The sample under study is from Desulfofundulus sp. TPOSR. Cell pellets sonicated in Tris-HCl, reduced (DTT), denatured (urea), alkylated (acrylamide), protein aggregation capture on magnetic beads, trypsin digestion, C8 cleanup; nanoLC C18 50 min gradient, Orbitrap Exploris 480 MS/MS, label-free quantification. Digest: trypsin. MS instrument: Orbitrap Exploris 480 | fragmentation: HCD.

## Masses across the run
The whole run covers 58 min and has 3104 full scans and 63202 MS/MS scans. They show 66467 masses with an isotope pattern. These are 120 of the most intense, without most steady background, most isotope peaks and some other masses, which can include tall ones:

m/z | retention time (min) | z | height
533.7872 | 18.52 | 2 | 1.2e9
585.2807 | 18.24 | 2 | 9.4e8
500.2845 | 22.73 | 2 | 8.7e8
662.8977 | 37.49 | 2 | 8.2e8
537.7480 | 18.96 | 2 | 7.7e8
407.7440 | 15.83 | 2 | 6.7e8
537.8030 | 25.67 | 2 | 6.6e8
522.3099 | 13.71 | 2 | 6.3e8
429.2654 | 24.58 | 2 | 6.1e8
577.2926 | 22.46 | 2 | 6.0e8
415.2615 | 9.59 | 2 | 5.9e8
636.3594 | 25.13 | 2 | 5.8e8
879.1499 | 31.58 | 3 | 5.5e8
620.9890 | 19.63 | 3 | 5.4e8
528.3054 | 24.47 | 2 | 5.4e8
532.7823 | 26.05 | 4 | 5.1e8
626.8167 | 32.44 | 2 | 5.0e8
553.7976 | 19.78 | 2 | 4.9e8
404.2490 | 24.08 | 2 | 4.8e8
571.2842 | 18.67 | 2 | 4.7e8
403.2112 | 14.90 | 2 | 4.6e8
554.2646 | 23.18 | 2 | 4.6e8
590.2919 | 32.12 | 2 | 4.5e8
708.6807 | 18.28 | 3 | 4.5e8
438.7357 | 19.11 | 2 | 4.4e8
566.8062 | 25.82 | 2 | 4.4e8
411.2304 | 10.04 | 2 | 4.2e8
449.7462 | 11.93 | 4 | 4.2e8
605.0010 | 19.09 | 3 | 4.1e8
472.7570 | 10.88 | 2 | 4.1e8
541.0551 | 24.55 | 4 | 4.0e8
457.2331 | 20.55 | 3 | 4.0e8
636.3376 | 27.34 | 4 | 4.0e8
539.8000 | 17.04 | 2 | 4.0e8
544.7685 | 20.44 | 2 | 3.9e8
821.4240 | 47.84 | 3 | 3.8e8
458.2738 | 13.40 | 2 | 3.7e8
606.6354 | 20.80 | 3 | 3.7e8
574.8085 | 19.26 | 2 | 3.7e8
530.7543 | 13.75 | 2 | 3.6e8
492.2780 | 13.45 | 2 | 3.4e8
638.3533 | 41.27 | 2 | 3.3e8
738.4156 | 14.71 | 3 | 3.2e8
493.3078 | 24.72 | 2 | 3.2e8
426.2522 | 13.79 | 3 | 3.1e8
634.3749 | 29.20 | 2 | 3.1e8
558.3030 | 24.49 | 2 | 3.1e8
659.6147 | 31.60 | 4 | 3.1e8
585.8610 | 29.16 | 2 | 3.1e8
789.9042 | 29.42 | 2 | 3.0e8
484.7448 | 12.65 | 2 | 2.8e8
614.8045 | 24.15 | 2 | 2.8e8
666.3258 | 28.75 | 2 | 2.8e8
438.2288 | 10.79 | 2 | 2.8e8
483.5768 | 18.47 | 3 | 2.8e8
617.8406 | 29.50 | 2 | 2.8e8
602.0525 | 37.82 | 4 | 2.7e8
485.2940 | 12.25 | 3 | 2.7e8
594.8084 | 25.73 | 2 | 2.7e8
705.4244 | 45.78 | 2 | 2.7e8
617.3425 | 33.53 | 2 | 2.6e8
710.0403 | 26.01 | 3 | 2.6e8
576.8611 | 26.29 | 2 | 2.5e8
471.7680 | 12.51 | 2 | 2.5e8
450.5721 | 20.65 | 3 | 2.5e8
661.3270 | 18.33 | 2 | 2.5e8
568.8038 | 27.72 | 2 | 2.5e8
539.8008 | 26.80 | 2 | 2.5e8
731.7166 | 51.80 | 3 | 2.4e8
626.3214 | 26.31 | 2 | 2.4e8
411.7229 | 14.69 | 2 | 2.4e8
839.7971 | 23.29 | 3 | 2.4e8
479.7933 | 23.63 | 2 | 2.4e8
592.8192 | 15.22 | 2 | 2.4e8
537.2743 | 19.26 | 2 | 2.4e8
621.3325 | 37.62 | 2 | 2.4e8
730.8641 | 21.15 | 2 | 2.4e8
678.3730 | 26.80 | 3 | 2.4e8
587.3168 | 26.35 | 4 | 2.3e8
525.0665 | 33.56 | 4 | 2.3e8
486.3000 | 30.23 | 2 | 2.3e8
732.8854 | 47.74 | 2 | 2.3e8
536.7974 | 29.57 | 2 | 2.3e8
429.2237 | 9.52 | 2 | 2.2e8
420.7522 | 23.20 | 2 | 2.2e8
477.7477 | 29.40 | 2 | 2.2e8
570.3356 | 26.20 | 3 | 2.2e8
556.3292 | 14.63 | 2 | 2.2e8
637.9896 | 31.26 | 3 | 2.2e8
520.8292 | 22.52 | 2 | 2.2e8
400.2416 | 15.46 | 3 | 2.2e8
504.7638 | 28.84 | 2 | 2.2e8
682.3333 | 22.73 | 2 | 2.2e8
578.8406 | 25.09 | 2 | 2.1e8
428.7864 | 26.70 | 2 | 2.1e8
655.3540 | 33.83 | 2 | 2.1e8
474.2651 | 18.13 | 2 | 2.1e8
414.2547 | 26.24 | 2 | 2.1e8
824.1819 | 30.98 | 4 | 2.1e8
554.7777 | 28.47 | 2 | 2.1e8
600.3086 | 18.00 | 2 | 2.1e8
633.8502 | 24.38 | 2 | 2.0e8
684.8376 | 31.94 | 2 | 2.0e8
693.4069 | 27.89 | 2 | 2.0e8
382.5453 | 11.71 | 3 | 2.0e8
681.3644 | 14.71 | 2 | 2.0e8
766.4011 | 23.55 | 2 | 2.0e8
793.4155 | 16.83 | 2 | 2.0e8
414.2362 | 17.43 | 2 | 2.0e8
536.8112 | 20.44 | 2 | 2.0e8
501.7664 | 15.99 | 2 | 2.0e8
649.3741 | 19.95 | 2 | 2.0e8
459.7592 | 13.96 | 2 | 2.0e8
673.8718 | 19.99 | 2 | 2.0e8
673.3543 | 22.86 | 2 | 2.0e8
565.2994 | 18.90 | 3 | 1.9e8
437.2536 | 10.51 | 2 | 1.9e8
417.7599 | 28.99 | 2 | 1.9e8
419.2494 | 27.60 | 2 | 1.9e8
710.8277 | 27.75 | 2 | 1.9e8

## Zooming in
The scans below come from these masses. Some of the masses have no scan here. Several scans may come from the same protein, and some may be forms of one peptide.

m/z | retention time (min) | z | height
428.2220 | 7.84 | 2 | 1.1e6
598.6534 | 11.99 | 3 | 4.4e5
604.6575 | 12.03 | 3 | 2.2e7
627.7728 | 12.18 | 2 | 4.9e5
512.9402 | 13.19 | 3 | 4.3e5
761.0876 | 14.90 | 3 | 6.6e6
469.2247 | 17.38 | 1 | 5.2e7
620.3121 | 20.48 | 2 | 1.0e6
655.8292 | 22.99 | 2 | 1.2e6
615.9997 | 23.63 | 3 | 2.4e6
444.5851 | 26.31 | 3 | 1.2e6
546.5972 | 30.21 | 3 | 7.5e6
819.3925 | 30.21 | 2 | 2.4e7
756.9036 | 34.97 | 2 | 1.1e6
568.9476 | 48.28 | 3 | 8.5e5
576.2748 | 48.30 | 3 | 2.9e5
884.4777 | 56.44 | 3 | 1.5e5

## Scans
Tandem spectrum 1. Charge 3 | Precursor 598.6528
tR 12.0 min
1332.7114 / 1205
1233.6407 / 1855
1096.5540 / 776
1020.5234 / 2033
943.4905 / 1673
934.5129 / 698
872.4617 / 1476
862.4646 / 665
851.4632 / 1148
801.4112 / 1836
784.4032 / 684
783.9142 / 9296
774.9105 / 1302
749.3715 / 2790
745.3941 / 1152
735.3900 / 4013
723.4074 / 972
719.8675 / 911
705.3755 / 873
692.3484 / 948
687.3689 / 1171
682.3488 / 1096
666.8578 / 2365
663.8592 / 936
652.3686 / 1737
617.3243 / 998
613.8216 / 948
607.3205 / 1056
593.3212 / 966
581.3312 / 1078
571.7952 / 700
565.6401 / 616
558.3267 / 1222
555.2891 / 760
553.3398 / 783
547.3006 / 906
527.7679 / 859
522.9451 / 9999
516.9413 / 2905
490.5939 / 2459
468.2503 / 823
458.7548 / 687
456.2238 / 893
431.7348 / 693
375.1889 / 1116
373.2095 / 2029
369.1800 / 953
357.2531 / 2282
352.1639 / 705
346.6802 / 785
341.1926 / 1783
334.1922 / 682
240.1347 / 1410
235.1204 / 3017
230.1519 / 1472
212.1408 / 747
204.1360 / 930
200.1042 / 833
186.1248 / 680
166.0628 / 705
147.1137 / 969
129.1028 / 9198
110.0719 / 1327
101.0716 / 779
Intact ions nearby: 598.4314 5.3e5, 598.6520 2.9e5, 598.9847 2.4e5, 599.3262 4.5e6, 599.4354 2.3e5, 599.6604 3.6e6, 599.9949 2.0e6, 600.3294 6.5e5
Candidate peptides:
#1 (-18.01)-EKEVLAAQAANEGKPEK [0.60]
Peak labels:
ion	m/z
Q immonium	101.07
y1-18	129.10
y1	147.11
a2	212.14
b2	240.13
b3	369.18
y3	373.21
b4	468.25
y10-17^2	527.77
a5	553.34
y5	558.33
y11^2	571.80
b5	581.33
y12^2	607.32
b6	652.37
y13^2	663.86
y6	687.37
b7	723.41
y7	801.41
b8	851.46
y8	872.46
y9	943.49

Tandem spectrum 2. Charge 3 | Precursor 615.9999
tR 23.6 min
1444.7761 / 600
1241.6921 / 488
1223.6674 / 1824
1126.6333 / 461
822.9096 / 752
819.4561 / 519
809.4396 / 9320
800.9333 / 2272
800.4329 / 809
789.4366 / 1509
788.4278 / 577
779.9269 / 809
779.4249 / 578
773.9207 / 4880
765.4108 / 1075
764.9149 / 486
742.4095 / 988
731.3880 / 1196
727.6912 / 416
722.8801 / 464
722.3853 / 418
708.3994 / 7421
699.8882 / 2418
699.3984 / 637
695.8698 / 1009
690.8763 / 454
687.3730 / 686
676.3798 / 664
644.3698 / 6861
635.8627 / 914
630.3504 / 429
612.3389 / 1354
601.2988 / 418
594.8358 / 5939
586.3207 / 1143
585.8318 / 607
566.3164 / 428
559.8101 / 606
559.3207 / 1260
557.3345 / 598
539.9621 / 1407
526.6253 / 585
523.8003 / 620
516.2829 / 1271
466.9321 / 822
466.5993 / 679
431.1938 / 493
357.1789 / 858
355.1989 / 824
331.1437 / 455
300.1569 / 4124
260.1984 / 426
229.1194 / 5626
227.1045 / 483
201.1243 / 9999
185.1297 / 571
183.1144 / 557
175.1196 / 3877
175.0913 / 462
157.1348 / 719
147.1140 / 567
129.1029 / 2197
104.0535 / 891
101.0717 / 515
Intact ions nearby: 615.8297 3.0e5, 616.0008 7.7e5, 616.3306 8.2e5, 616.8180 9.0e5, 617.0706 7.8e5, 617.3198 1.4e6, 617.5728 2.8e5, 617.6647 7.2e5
Candidate peptides:
#1 DIAMQVAAARPEYVRR [0.99]
Peak labels:
ion	m/z
Q immonium	101.07
M immonium	104.05
int IA-28	157.13
y1	175.12
int IA	185.13
a2	201.12
int PE	227.10
b2	229.12
b3	300.16
int AMQ	331.14
b4	431.19
y13^3	516.28
y8^2	523.80
y14^3	539.96
y9^2	559.32
y10-18^2	585.83
y10-17^2	586.32
y10^2	594.84
y11-17^2	635.86
y11^2	644.37
y12-18^2	699.40
y12-17^2	699.89
y12^2	708.40
y13-18^2	764.91
y13-17^2	765.41
y13^2	773.92
y14-18^2	800.43
y14-17^2	800.93
y14^2	809.44
y6	819.46

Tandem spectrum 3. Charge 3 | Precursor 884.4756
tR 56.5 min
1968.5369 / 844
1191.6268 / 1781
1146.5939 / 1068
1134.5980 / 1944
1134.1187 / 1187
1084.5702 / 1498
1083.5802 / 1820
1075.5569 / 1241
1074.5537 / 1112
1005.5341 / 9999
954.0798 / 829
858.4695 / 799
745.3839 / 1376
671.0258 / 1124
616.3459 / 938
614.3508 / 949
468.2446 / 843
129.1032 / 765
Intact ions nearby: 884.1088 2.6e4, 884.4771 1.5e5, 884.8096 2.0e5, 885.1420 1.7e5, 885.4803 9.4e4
Candidate peptides:
#1 VGLDTGVPTIFGIITADTLEQAIER with a sodium ion in place of a proton (+21.982 Da); the site is not settled [0.40]
Peak labels:
ion	m/z
a2	129.10
b5-18	468.24
y5	616.35
y6	745.38
y7	858.47
y18^2	1005.53
y20-18^2	1074.55
y20^2	1083.58
y21^2	1134.12
y22^2	1191.63

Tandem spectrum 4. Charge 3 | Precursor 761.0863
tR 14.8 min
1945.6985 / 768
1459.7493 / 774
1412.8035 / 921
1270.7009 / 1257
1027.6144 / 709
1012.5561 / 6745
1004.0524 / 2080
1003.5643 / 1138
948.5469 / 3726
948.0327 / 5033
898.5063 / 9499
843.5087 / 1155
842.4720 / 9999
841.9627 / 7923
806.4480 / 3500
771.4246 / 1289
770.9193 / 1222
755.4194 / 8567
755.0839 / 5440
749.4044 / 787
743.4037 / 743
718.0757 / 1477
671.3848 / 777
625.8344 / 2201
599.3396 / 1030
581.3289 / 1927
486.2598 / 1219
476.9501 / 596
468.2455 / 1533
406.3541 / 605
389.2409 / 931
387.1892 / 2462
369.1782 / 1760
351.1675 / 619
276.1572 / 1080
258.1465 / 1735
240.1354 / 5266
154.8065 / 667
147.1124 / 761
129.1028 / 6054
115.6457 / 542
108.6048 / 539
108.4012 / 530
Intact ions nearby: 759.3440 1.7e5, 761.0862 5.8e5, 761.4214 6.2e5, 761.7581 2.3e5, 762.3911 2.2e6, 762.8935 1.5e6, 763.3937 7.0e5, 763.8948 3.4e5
Candidate peptides:
#1 EKEVLAAQAANEGKPEKVIEK [0.99]
Peak labels:
ion	m/z
y1-18	129.10
y1	147.11
b2-18	240.14
b2	258.15
y2	276.16
b3-18	369.18
b3	387.19
y3	389.24
b4-18	468.25
b4	486.26
b5-18	581.33
b5	599.34
y12^2	671.38
y20^3	718.08
p-18^3	755.08
p-17^3	755.42
y14^2	770.92
y14^2 13C	771.42
y15^2	806.45
y16^2	841.96
y16^2 13C	842.47
y17^2	898.51
y18^2	948.03
b19^2	1003.56
y19-17^2	1004.05
y19^2	1012.56
y9	1027.61
y11	1270.70

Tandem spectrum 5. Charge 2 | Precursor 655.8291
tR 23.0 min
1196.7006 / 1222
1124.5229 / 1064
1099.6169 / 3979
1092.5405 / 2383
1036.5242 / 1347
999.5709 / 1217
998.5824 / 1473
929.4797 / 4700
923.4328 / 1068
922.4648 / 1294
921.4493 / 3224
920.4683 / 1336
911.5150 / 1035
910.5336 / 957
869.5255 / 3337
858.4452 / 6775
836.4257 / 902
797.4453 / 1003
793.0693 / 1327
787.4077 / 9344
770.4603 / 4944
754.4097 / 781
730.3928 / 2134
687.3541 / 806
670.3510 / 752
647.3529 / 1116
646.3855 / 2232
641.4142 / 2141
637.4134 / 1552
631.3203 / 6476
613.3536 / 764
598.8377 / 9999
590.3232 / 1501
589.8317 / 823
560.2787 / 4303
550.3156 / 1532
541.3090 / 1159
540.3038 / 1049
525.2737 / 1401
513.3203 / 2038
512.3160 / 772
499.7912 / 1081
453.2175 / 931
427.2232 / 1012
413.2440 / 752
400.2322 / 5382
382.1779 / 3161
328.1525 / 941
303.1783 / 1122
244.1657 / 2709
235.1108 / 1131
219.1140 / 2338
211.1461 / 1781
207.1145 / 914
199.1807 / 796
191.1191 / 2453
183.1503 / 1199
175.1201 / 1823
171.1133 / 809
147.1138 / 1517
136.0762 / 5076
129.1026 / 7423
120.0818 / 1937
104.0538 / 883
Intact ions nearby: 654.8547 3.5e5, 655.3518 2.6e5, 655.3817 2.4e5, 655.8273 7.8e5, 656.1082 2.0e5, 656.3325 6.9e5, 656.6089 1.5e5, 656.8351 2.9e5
Candidate peptides:
#1 AFYAAGVAGAEGAR [0.99]
Peak labels:
ion	m/z
F immonium	120.08
Y immonium	136.08
y1	175.12
a2	191.12
b2	219.11
y3	303.18
b3	382.18
b4	453.22
y6	560.28
y7	631.32
y8	730.39
y9	787.41
y10	858.45
y11	929.48
y12	1092.54

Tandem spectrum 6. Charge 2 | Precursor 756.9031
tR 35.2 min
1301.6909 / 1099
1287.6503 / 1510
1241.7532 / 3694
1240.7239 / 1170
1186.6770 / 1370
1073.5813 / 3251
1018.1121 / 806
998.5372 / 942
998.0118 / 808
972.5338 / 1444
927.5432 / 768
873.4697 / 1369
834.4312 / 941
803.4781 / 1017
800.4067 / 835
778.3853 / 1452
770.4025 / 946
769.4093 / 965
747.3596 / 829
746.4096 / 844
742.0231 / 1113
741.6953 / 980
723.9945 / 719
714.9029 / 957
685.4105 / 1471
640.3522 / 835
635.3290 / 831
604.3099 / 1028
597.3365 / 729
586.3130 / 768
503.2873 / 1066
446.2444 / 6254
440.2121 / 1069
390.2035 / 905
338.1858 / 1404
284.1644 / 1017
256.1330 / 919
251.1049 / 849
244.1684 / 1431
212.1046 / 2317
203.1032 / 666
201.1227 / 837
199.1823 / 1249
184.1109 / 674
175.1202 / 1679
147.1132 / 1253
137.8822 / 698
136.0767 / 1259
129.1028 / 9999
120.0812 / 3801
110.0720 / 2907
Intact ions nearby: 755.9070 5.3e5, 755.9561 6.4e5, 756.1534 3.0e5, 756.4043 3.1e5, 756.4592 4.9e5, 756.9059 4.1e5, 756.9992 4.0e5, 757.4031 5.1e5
Candidate peptides:
#1 NPDITVQELLNEK [0.99]
Peak labels:
ion	m/z
y1-18	129.10
y1	147.11
a2	184.11
b2	212.10
y3	390.20
b4	440.21
y4	503.29
y7	873.47
y8	972.53
y9	1073.58
y10	1186.68
y11	1301.69

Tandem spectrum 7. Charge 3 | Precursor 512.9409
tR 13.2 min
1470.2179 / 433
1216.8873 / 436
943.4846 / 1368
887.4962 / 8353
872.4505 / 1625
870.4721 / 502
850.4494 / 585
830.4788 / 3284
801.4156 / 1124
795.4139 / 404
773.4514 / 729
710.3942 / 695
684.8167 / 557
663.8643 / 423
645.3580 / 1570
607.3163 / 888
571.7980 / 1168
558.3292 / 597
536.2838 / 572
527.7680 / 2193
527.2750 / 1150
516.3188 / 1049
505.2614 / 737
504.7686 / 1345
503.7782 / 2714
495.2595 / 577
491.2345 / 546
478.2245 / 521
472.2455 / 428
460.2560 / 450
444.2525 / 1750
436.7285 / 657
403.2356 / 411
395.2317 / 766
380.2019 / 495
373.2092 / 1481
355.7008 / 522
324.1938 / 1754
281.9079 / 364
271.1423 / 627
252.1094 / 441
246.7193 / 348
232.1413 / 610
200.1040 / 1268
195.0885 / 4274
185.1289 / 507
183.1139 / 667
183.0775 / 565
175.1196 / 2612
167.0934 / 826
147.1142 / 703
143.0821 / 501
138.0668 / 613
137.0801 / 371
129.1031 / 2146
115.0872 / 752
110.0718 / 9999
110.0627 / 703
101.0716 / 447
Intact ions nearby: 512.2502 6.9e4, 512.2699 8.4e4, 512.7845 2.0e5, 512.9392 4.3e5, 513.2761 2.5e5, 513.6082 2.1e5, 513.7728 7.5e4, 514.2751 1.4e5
Candidate peptides:
#1 (-18.01)-EVLAAQAANEGKPEK [0.75]
Peak labels:
ion	m/z
Q immonium	101.07
y1-18	129.10
y1	147.11
a2	183.11
int AAQ	271.14
b3	324.19
y3	373.21
b4	395.23
y8^2	436.73
y9^2	472.25
y10-18^2	527.28
y10-17^2	527.77
y10^2	536.28
y5	558.33
y11^2	571.80
y12^2	607.32
y13^2	663.86
y7	801.42
b9	850.45
y8	872.45
y9	943.48

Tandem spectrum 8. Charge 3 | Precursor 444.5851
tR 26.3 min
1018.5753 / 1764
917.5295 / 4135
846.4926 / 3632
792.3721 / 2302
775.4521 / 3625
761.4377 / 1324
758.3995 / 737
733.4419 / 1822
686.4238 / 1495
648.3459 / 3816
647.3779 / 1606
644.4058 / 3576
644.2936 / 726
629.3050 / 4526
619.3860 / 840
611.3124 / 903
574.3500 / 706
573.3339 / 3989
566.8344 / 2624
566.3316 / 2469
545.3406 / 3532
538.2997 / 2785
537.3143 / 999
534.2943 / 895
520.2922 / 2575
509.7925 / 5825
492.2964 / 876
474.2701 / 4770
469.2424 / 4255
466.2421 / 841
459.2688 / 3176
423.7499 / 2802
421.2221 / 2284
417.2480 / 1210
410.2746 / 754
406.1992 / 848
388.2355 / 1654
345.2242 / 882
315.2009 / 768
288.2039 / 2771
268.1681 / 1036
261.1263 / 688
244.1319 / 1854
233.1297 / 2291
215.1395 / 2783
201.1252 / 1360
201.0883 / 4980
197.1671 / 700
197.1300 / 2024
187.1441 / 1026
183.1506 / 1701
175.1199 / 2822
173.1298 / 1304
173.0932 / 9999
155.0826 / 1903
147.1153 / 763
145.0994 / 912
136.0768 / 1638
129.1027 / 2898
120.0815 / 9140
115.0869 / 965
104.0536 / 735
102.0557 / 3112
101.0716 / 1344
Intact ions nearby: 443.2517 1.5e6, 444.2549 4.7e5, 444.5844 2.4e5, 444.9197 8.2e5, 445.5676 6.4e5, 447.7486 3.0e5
Candidate peptides:
#1 AEITAAMVKELR [0.99]
Peak labels:
ion	m/z
E immonium	102.06
M immonium	104.05
a2	173.09
y1	175.12
b2	201.09
int TAA	244.13
y2	288.20
y6^2	388.24
y3	417.25
y7^2	423.75
y8^2	459.27
y9^2	509.79
y4	545.34
y10^2	566.33
y10^2 13C	566.83
y5	644.41
y6	775.45
y7	846.49
y8	917.53
y9	1018.58

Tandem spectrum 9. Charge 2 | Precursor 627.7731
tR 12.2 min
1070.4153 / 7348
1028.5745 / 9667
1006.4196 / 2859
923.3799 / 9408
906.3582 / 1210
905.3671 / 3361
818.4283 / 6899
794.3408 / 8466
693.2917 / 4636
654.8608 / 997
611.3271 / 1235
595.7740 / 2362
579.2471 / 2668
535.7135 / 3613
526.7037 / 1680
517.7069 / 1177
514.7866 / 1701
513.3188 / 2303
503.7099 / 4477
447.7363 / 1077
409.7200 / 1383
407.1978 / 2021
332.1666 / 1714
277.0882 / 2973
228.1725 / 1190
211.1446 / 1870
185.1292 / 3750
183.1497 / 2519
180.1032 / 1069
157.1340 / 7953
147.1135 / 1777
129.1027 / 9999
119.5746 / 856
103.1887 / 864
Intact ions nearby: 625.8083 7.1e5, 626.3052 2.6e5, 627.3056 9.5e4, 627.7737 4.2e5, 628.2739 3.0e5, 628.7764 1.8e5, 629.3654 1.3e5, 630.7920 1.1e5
Candidate peptides:
#1 ALM(+15.99)ETNGDMEK [0.99]
Peak labels:
ion	m/z
y1-18	129.10
y1	147.11
a2	157.13
b2	185.13
int M(+15.99)E	277.09
b3	332.17
y3	407.20
y9-64^2	503.71
y9-18^2	526.70
y9^2	535.71
y5	579.25
p-64^2	595.77
y6	693.29
y7	794.34
y8-18	905.37
y8-17	906.36
y8	923.38
y9-64	1006.42
y9	1070.42

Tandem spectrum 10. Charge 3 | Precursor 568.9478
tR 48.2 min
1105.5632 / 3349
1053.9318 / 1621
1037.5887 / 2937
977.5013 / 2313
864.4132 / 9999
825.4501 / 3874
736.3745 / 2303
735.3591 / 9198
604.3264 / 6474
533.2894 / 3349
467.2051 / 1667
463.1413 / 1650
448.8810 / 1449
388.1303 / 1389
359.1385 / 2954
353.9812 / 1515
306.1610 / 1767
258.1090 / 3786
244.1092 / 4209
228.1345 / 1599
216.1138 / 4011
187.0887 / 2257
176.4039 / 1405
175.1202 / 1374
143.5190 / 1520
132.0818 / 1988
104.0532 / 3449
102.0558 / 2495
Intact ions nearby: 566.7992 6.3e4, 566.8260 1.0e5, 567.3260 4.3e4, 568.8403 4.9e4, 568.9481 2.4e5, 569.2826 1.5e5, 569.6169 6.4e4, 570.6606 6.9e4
Candidate peptides:
#1 GWDAAVGAIEMANLMR [0.99]
Peak labels:
ion	m/z
E immonium	102.06
M immonium	104.05
y1	175.12
a2	216.11
int NL	228.13
b2	244.11
int DAA	258.11
y2	306.16
b3	359.14
y4	533.29
y5	604.33
y7	864.41
y8	977.50
y10	1105.56

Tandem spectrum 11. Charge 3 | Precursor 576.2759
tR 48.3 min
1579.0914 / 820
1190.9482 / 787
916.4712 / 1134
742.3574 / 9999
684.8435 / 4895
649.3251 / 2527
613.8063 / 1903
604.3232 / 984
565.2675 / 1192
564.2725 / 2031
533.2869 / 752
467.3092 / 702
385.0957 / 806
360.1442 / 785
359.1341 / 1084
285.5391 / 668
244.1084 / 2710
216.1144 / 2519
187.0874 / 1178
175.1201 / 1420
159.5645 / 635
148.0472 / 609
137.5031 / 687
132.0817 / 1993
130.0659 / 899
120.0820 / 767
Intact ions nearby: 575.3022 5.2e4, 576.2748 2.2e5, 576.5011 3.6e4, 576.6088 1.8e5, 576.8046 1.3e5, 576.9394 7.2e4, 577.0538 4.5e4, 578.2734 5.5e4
Relative to scan 10, the neutral mass is about 21.98 Da heavier. Shared peaks include that scan's b2, b3, y1, y4 and y5.
Candidate peptides:
#1 GWDAAVGAIEMANLMR, carrying a sodium ion in place of a proton (+21.982 Da) at an undetermined site [0.90]
Peak labels:
ion	m/z
y1	175.12
a2	216.11
b2	244.11
b3	359.13
y4	533.29
y10^2	564.27
y5	604.32
y11^2	613.81
y12^2	649.33
y13^2	684.84
y14^2	742.36

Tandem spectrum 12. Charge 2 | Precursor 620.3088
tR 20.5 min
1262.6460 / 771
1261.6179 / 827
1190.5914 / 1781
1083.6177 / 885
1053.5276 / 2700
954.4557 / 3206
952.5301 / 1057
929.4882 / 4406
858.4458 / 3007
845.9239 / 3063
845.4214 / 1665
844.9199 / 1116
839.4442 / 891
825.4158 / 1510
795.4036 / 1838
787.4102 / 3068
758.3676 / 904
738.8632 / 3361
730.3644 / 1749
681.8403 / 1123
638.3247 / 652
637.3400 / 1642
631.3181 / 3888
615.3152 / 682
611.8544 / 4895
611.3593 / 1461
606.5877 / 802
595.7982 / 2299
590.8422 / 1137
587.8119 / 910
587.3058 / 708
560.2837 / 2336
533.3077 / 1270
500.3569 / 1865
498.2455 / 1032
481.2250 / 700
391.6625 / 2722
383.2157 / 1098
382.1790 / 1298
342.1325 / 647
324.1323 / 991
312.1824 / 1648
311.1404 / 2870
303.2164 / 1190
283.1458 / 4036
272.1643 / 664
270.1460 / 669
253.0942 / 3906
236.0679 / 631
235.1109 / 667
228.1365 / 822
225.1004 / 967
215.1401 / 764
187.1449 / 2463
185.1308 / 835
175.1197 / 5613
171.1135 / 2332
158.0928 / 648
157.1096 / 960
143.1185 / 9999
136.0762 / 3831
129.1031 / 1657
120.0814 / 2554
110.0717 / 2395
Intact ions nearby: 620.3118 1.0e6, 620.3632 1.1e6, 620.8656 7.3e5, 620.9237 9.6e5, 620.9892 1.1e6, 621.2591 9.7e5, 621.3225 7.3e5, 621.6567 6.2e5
Compared with scan 5, this peptide measures about 71.04 Da lighter. The peaks in common include that scan's y1, y6, y7, y9, y10 and y11. Moved by the same mass: scan 5's b3 to 311.14 (b2 here), b4 to 382.18 (b3 here).
Candidate peptides:
#1 FYAAGVAGAEGAR [0.90]
Peak labels:
ion	m/z
F immonium	120.08
Y immonium	136.08
y1-18	157.11
y1-17	158.09
y1	175.12
int AGV	228.14
a2	283.15
b2	311.14
b3	382.18
y6	560.28
y7	631.32
y9	787.41
y10	858.45
y11	929.49

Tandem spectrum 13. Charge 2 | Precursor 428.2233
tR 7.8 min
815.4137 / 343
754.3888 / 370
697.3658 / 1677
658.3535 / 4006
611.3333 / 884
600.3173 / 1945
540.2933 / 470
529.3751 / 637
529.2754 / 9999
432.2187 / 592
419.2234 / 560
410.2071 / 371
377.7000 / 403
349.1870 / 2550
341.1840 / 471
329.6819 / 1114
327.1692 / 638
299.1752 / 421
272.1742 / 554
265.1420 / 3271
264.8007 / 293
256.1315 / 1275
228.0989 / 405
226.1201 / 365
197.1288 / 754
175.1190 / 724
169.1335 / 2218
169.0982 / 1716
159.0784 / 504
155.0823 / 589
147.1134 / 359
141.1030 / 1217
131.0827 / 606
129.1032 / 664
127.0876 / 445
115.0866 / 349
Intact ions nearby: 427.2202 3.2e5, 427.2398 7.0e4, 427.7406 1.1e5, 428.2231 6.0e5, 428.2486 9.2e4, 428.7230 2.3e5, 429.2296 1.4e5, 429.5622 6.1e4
Candidate peptides:
#1 TGPAPAGER [0.99]
Peak labels:
ion	m/z
int GP-28	127.09
a2	131.08
int PA-28	141.10
int GP	155.08
b2	159.08
int PA	169.10
y1	175.12
int GPA	226.12
b3	256.13
y5^2	265.14
a4	299.18
b4	327.17
y7^2	349.19
y8^2	377.70
p-18^2	419.22
y4	432.22
y5	529.28
y6	600.32
y7	697.37
y8	754.39

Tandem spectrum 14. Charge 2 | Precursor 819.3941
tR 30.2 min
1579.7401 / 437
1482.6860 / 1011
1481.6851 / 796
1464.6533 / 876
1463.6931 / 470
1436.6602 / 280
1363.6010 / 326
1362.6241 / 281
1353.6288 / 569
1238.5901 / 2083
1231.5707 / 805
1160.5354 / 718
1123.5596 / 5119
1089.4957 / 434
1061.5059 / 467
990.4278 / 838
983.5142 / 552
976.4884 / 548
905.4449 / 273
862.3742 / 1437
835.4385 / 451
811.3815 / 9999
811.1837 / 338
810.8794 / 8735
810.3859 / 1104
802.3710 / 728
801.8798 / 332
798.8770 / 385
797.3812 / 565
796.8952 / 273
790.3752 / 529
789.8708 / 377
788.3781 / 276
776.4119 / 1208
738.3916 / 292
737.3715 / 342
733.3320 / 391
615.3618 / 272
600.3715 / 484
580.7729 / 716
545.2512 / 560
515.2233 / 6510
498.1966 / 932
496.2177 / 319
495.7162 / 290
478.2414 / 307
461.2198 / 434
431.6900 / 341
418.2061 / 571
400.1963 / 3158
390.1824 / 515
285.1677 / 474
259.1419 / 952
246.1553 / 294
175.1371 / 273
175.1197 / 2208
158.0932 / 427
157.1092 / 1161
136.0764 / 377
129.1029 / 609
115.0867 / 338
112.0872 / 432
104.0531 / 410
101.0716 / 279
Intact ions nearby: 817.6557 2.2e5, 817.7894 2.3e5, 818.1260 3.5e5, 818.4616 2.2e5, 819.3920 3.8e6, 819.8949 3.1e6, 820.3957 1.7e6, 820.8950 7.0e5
Candidate peptides:
#1 RQDDFAEQVAAMT(+27.99)K [0.90]
Peak labels:
ion	m/z
Q immonium	101.07
M immonium	104.05
R-17 immonium	112.09
y1-18	129.10
b2	285.17
b3	400.20
b7^2	431.69
y4	478.24
b8^2	495.72
b8^2 13C	496.22
b4-17	498.20
b4	515.22
b9^2	545.25
b10^2	580.77
b6	733.33
y7	776.41
p-18^2	810.39
p-17^2	810.88
p-17^2 13C	811.38
b7	862.37
y8	905.44
y9	976.49
b8	990.43
a9	1061.51
b9	1089.50
y10	1123.56
b10	1160.54
b11	1231.57
y11	1238.59
y12	1353.63
b12	1362.62
y13-17	1464.65
y13	1481.69
y13 13C	1482.69

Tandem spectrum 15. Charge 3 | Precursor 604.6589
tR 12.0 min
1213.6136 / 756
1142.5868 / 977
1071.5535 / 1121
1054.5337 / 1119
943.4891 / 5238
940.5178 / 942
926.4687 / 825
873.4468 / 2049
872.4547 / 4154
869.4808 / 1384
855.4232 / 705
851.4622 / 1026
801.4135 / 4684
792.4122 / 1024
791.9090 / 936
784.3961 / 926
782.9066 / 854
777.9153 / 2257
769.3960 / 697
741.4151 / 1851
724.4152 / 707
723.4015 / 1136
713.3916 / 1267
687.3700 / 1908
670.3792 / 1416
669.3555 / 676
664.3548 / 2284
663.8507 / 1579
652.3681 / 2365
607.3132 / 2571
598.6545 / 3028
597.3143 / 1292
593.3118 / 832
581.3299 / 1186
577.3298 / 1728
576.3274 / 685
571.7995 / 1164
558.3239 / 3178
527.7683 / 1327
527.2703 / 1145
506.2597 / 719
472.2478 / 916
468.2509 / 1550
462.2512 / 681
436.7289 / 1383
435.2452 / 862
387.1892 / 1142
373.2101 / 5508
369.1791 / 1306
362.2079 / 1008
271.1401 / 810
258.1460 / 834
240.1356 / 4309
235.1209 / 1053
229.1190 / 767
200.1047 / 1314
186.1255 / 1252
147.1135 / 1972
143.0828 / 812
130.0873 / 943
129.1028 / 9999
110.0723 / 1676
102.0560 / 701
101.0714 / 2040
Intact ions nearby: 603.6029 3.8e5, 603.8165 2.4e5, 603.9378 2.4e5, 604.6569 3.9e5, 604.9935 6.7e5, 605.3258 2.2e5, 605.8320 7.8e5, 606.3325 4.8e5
Against scan 4, this peptide measures about 469.28 Da lighter. Recurring here: that scan's b2, b3 and y1. Shifted by that mass, divided by the ion's charge: scan 4's y9 to 558.32 (y5 here), y11 to 801.41 (y7 here), y15^2 to 571.80 (y11^2 here), y16^2 to 607.31 (y12^2 here), y17^2 to 663.85 (y13^2 here).
Candidate peptides:
#1 EKEVLAAQAANEGKPEK [0.99]
Peak labels:
ion	m/z
Q immonium	101.07
a1	102.06
y1-18	129.10
y1-17	130.09
int AA	143.08
y1	147.11
int GK	186.13
int AQ	200.10
int EV	229.12
b4-17^2	235.12
b2-18	240.14
b2	258.15
int AAQ	271.14
b7-18^2	362.21
b3-18	369.18
y3	373.21
b3	387.19
b8^2	435.25
y8^2	436.73
b9-17^2	462.25
b4-18	468.25
y9^2	472.25
y10-18^2	527.27
y10-17^2	527.77
y5	558.32
y11^2	571.80
b5-18	581.33
p-18^3	598.65
y12^2	607.31
b6-18	652.37
y13^2	663.85
y13^2 13C	664.35
y6-18	669.36
b6	670.38
y6	687.37
y14^2	713.39
b7-18	723.40
b7	741.42
y15-17^2	769.40
y15^2	777.92
y7-17	784.40
y7	801.41
b8-18	851.46
y8-17	855.42
b8	869.48
y8	872.45
y9-17	926.47
b9	940.52
y9	943.49
y10-17	1054.53
y10	1071.55
y11	1142.59
y12	1213.61

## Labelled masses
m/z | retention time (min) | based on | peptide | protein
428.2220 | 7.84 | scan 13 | TGPAPAGER | O-antigen ligase (A0A1M6LQ61)
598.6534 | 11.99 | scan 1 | (-18.01)-EKEVLAAQAANEGKPEK (uncertain) | tsf, if the peptide is right
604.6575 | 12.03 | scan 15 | EKEVLAAQAANEGKPEK | tsf
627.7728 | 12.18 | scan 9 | ALM(+15.99)ETNGDMEK | tsf
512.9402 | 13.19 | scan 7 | (-18.01)-EVLAAQAANEGKPEK (uncertain) | tsf, if the peptide is right
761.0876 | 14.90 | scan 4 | EKEVLAAQAANEGKPEKVIEK | tsf
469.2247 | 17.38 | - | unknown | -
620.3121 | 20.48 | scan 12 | FYAAGVAGAEGAR | O-antigen ligase (A0A1M6LQ61)
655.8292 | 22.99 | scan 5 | AFYAAGVAGAEGAR | O-antigen ligase (A0A1M6LQ61)
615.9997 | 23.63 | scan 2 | DIAMQVAAARPEYVRR | tsf
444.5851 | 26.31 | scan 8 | AEITAAMVKELR | tsf
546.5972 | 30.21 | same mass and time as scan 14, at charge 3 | RQDDFAEQVAAMT(+27.99)K | tsf
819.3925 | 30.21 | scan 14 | RQDDFAEQVAAMT(+27.99)K | tsf
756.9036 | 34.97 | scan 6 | NPDITVQELLNEK | tsf
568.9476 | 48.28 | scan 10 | GWDAAVGAIEMANLMR | ribH
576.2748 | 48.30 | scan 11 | GWDAAVGAIEMANLMR with a sodium ion in place of a proton (+21.982 Da) (unlocalised) | ribH
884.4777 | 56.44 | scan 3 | VGLDTGVPTIFGIITADTLEQAIER and a sodium ion in place of a proton (+21.982 Da), position not fixed by the fragments (only a guess) | ribH, if the peptide is right

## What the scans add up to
- Scans 2, 4, 6, 8, 9, 14 and 15: 7 peptides of Elongation factor Ts (tsf, A0A1M6B2X9, Desulfofundulus thermosubterraneus). These scans cover residues 2-13, 26-36, 97-112, 123-143, 166-178 and 203-216 of its 217 residues. Scans 1 and 7 may belong here too.
- Scans 5, 12 and 13: 3 peptides of O-antigen ligase (SAMN02745219_03212, A0A1M6LQ61, Desulfofundulus thermosubterraneus). These scans cover residues 502-510 and 555-568 of its 796 residues.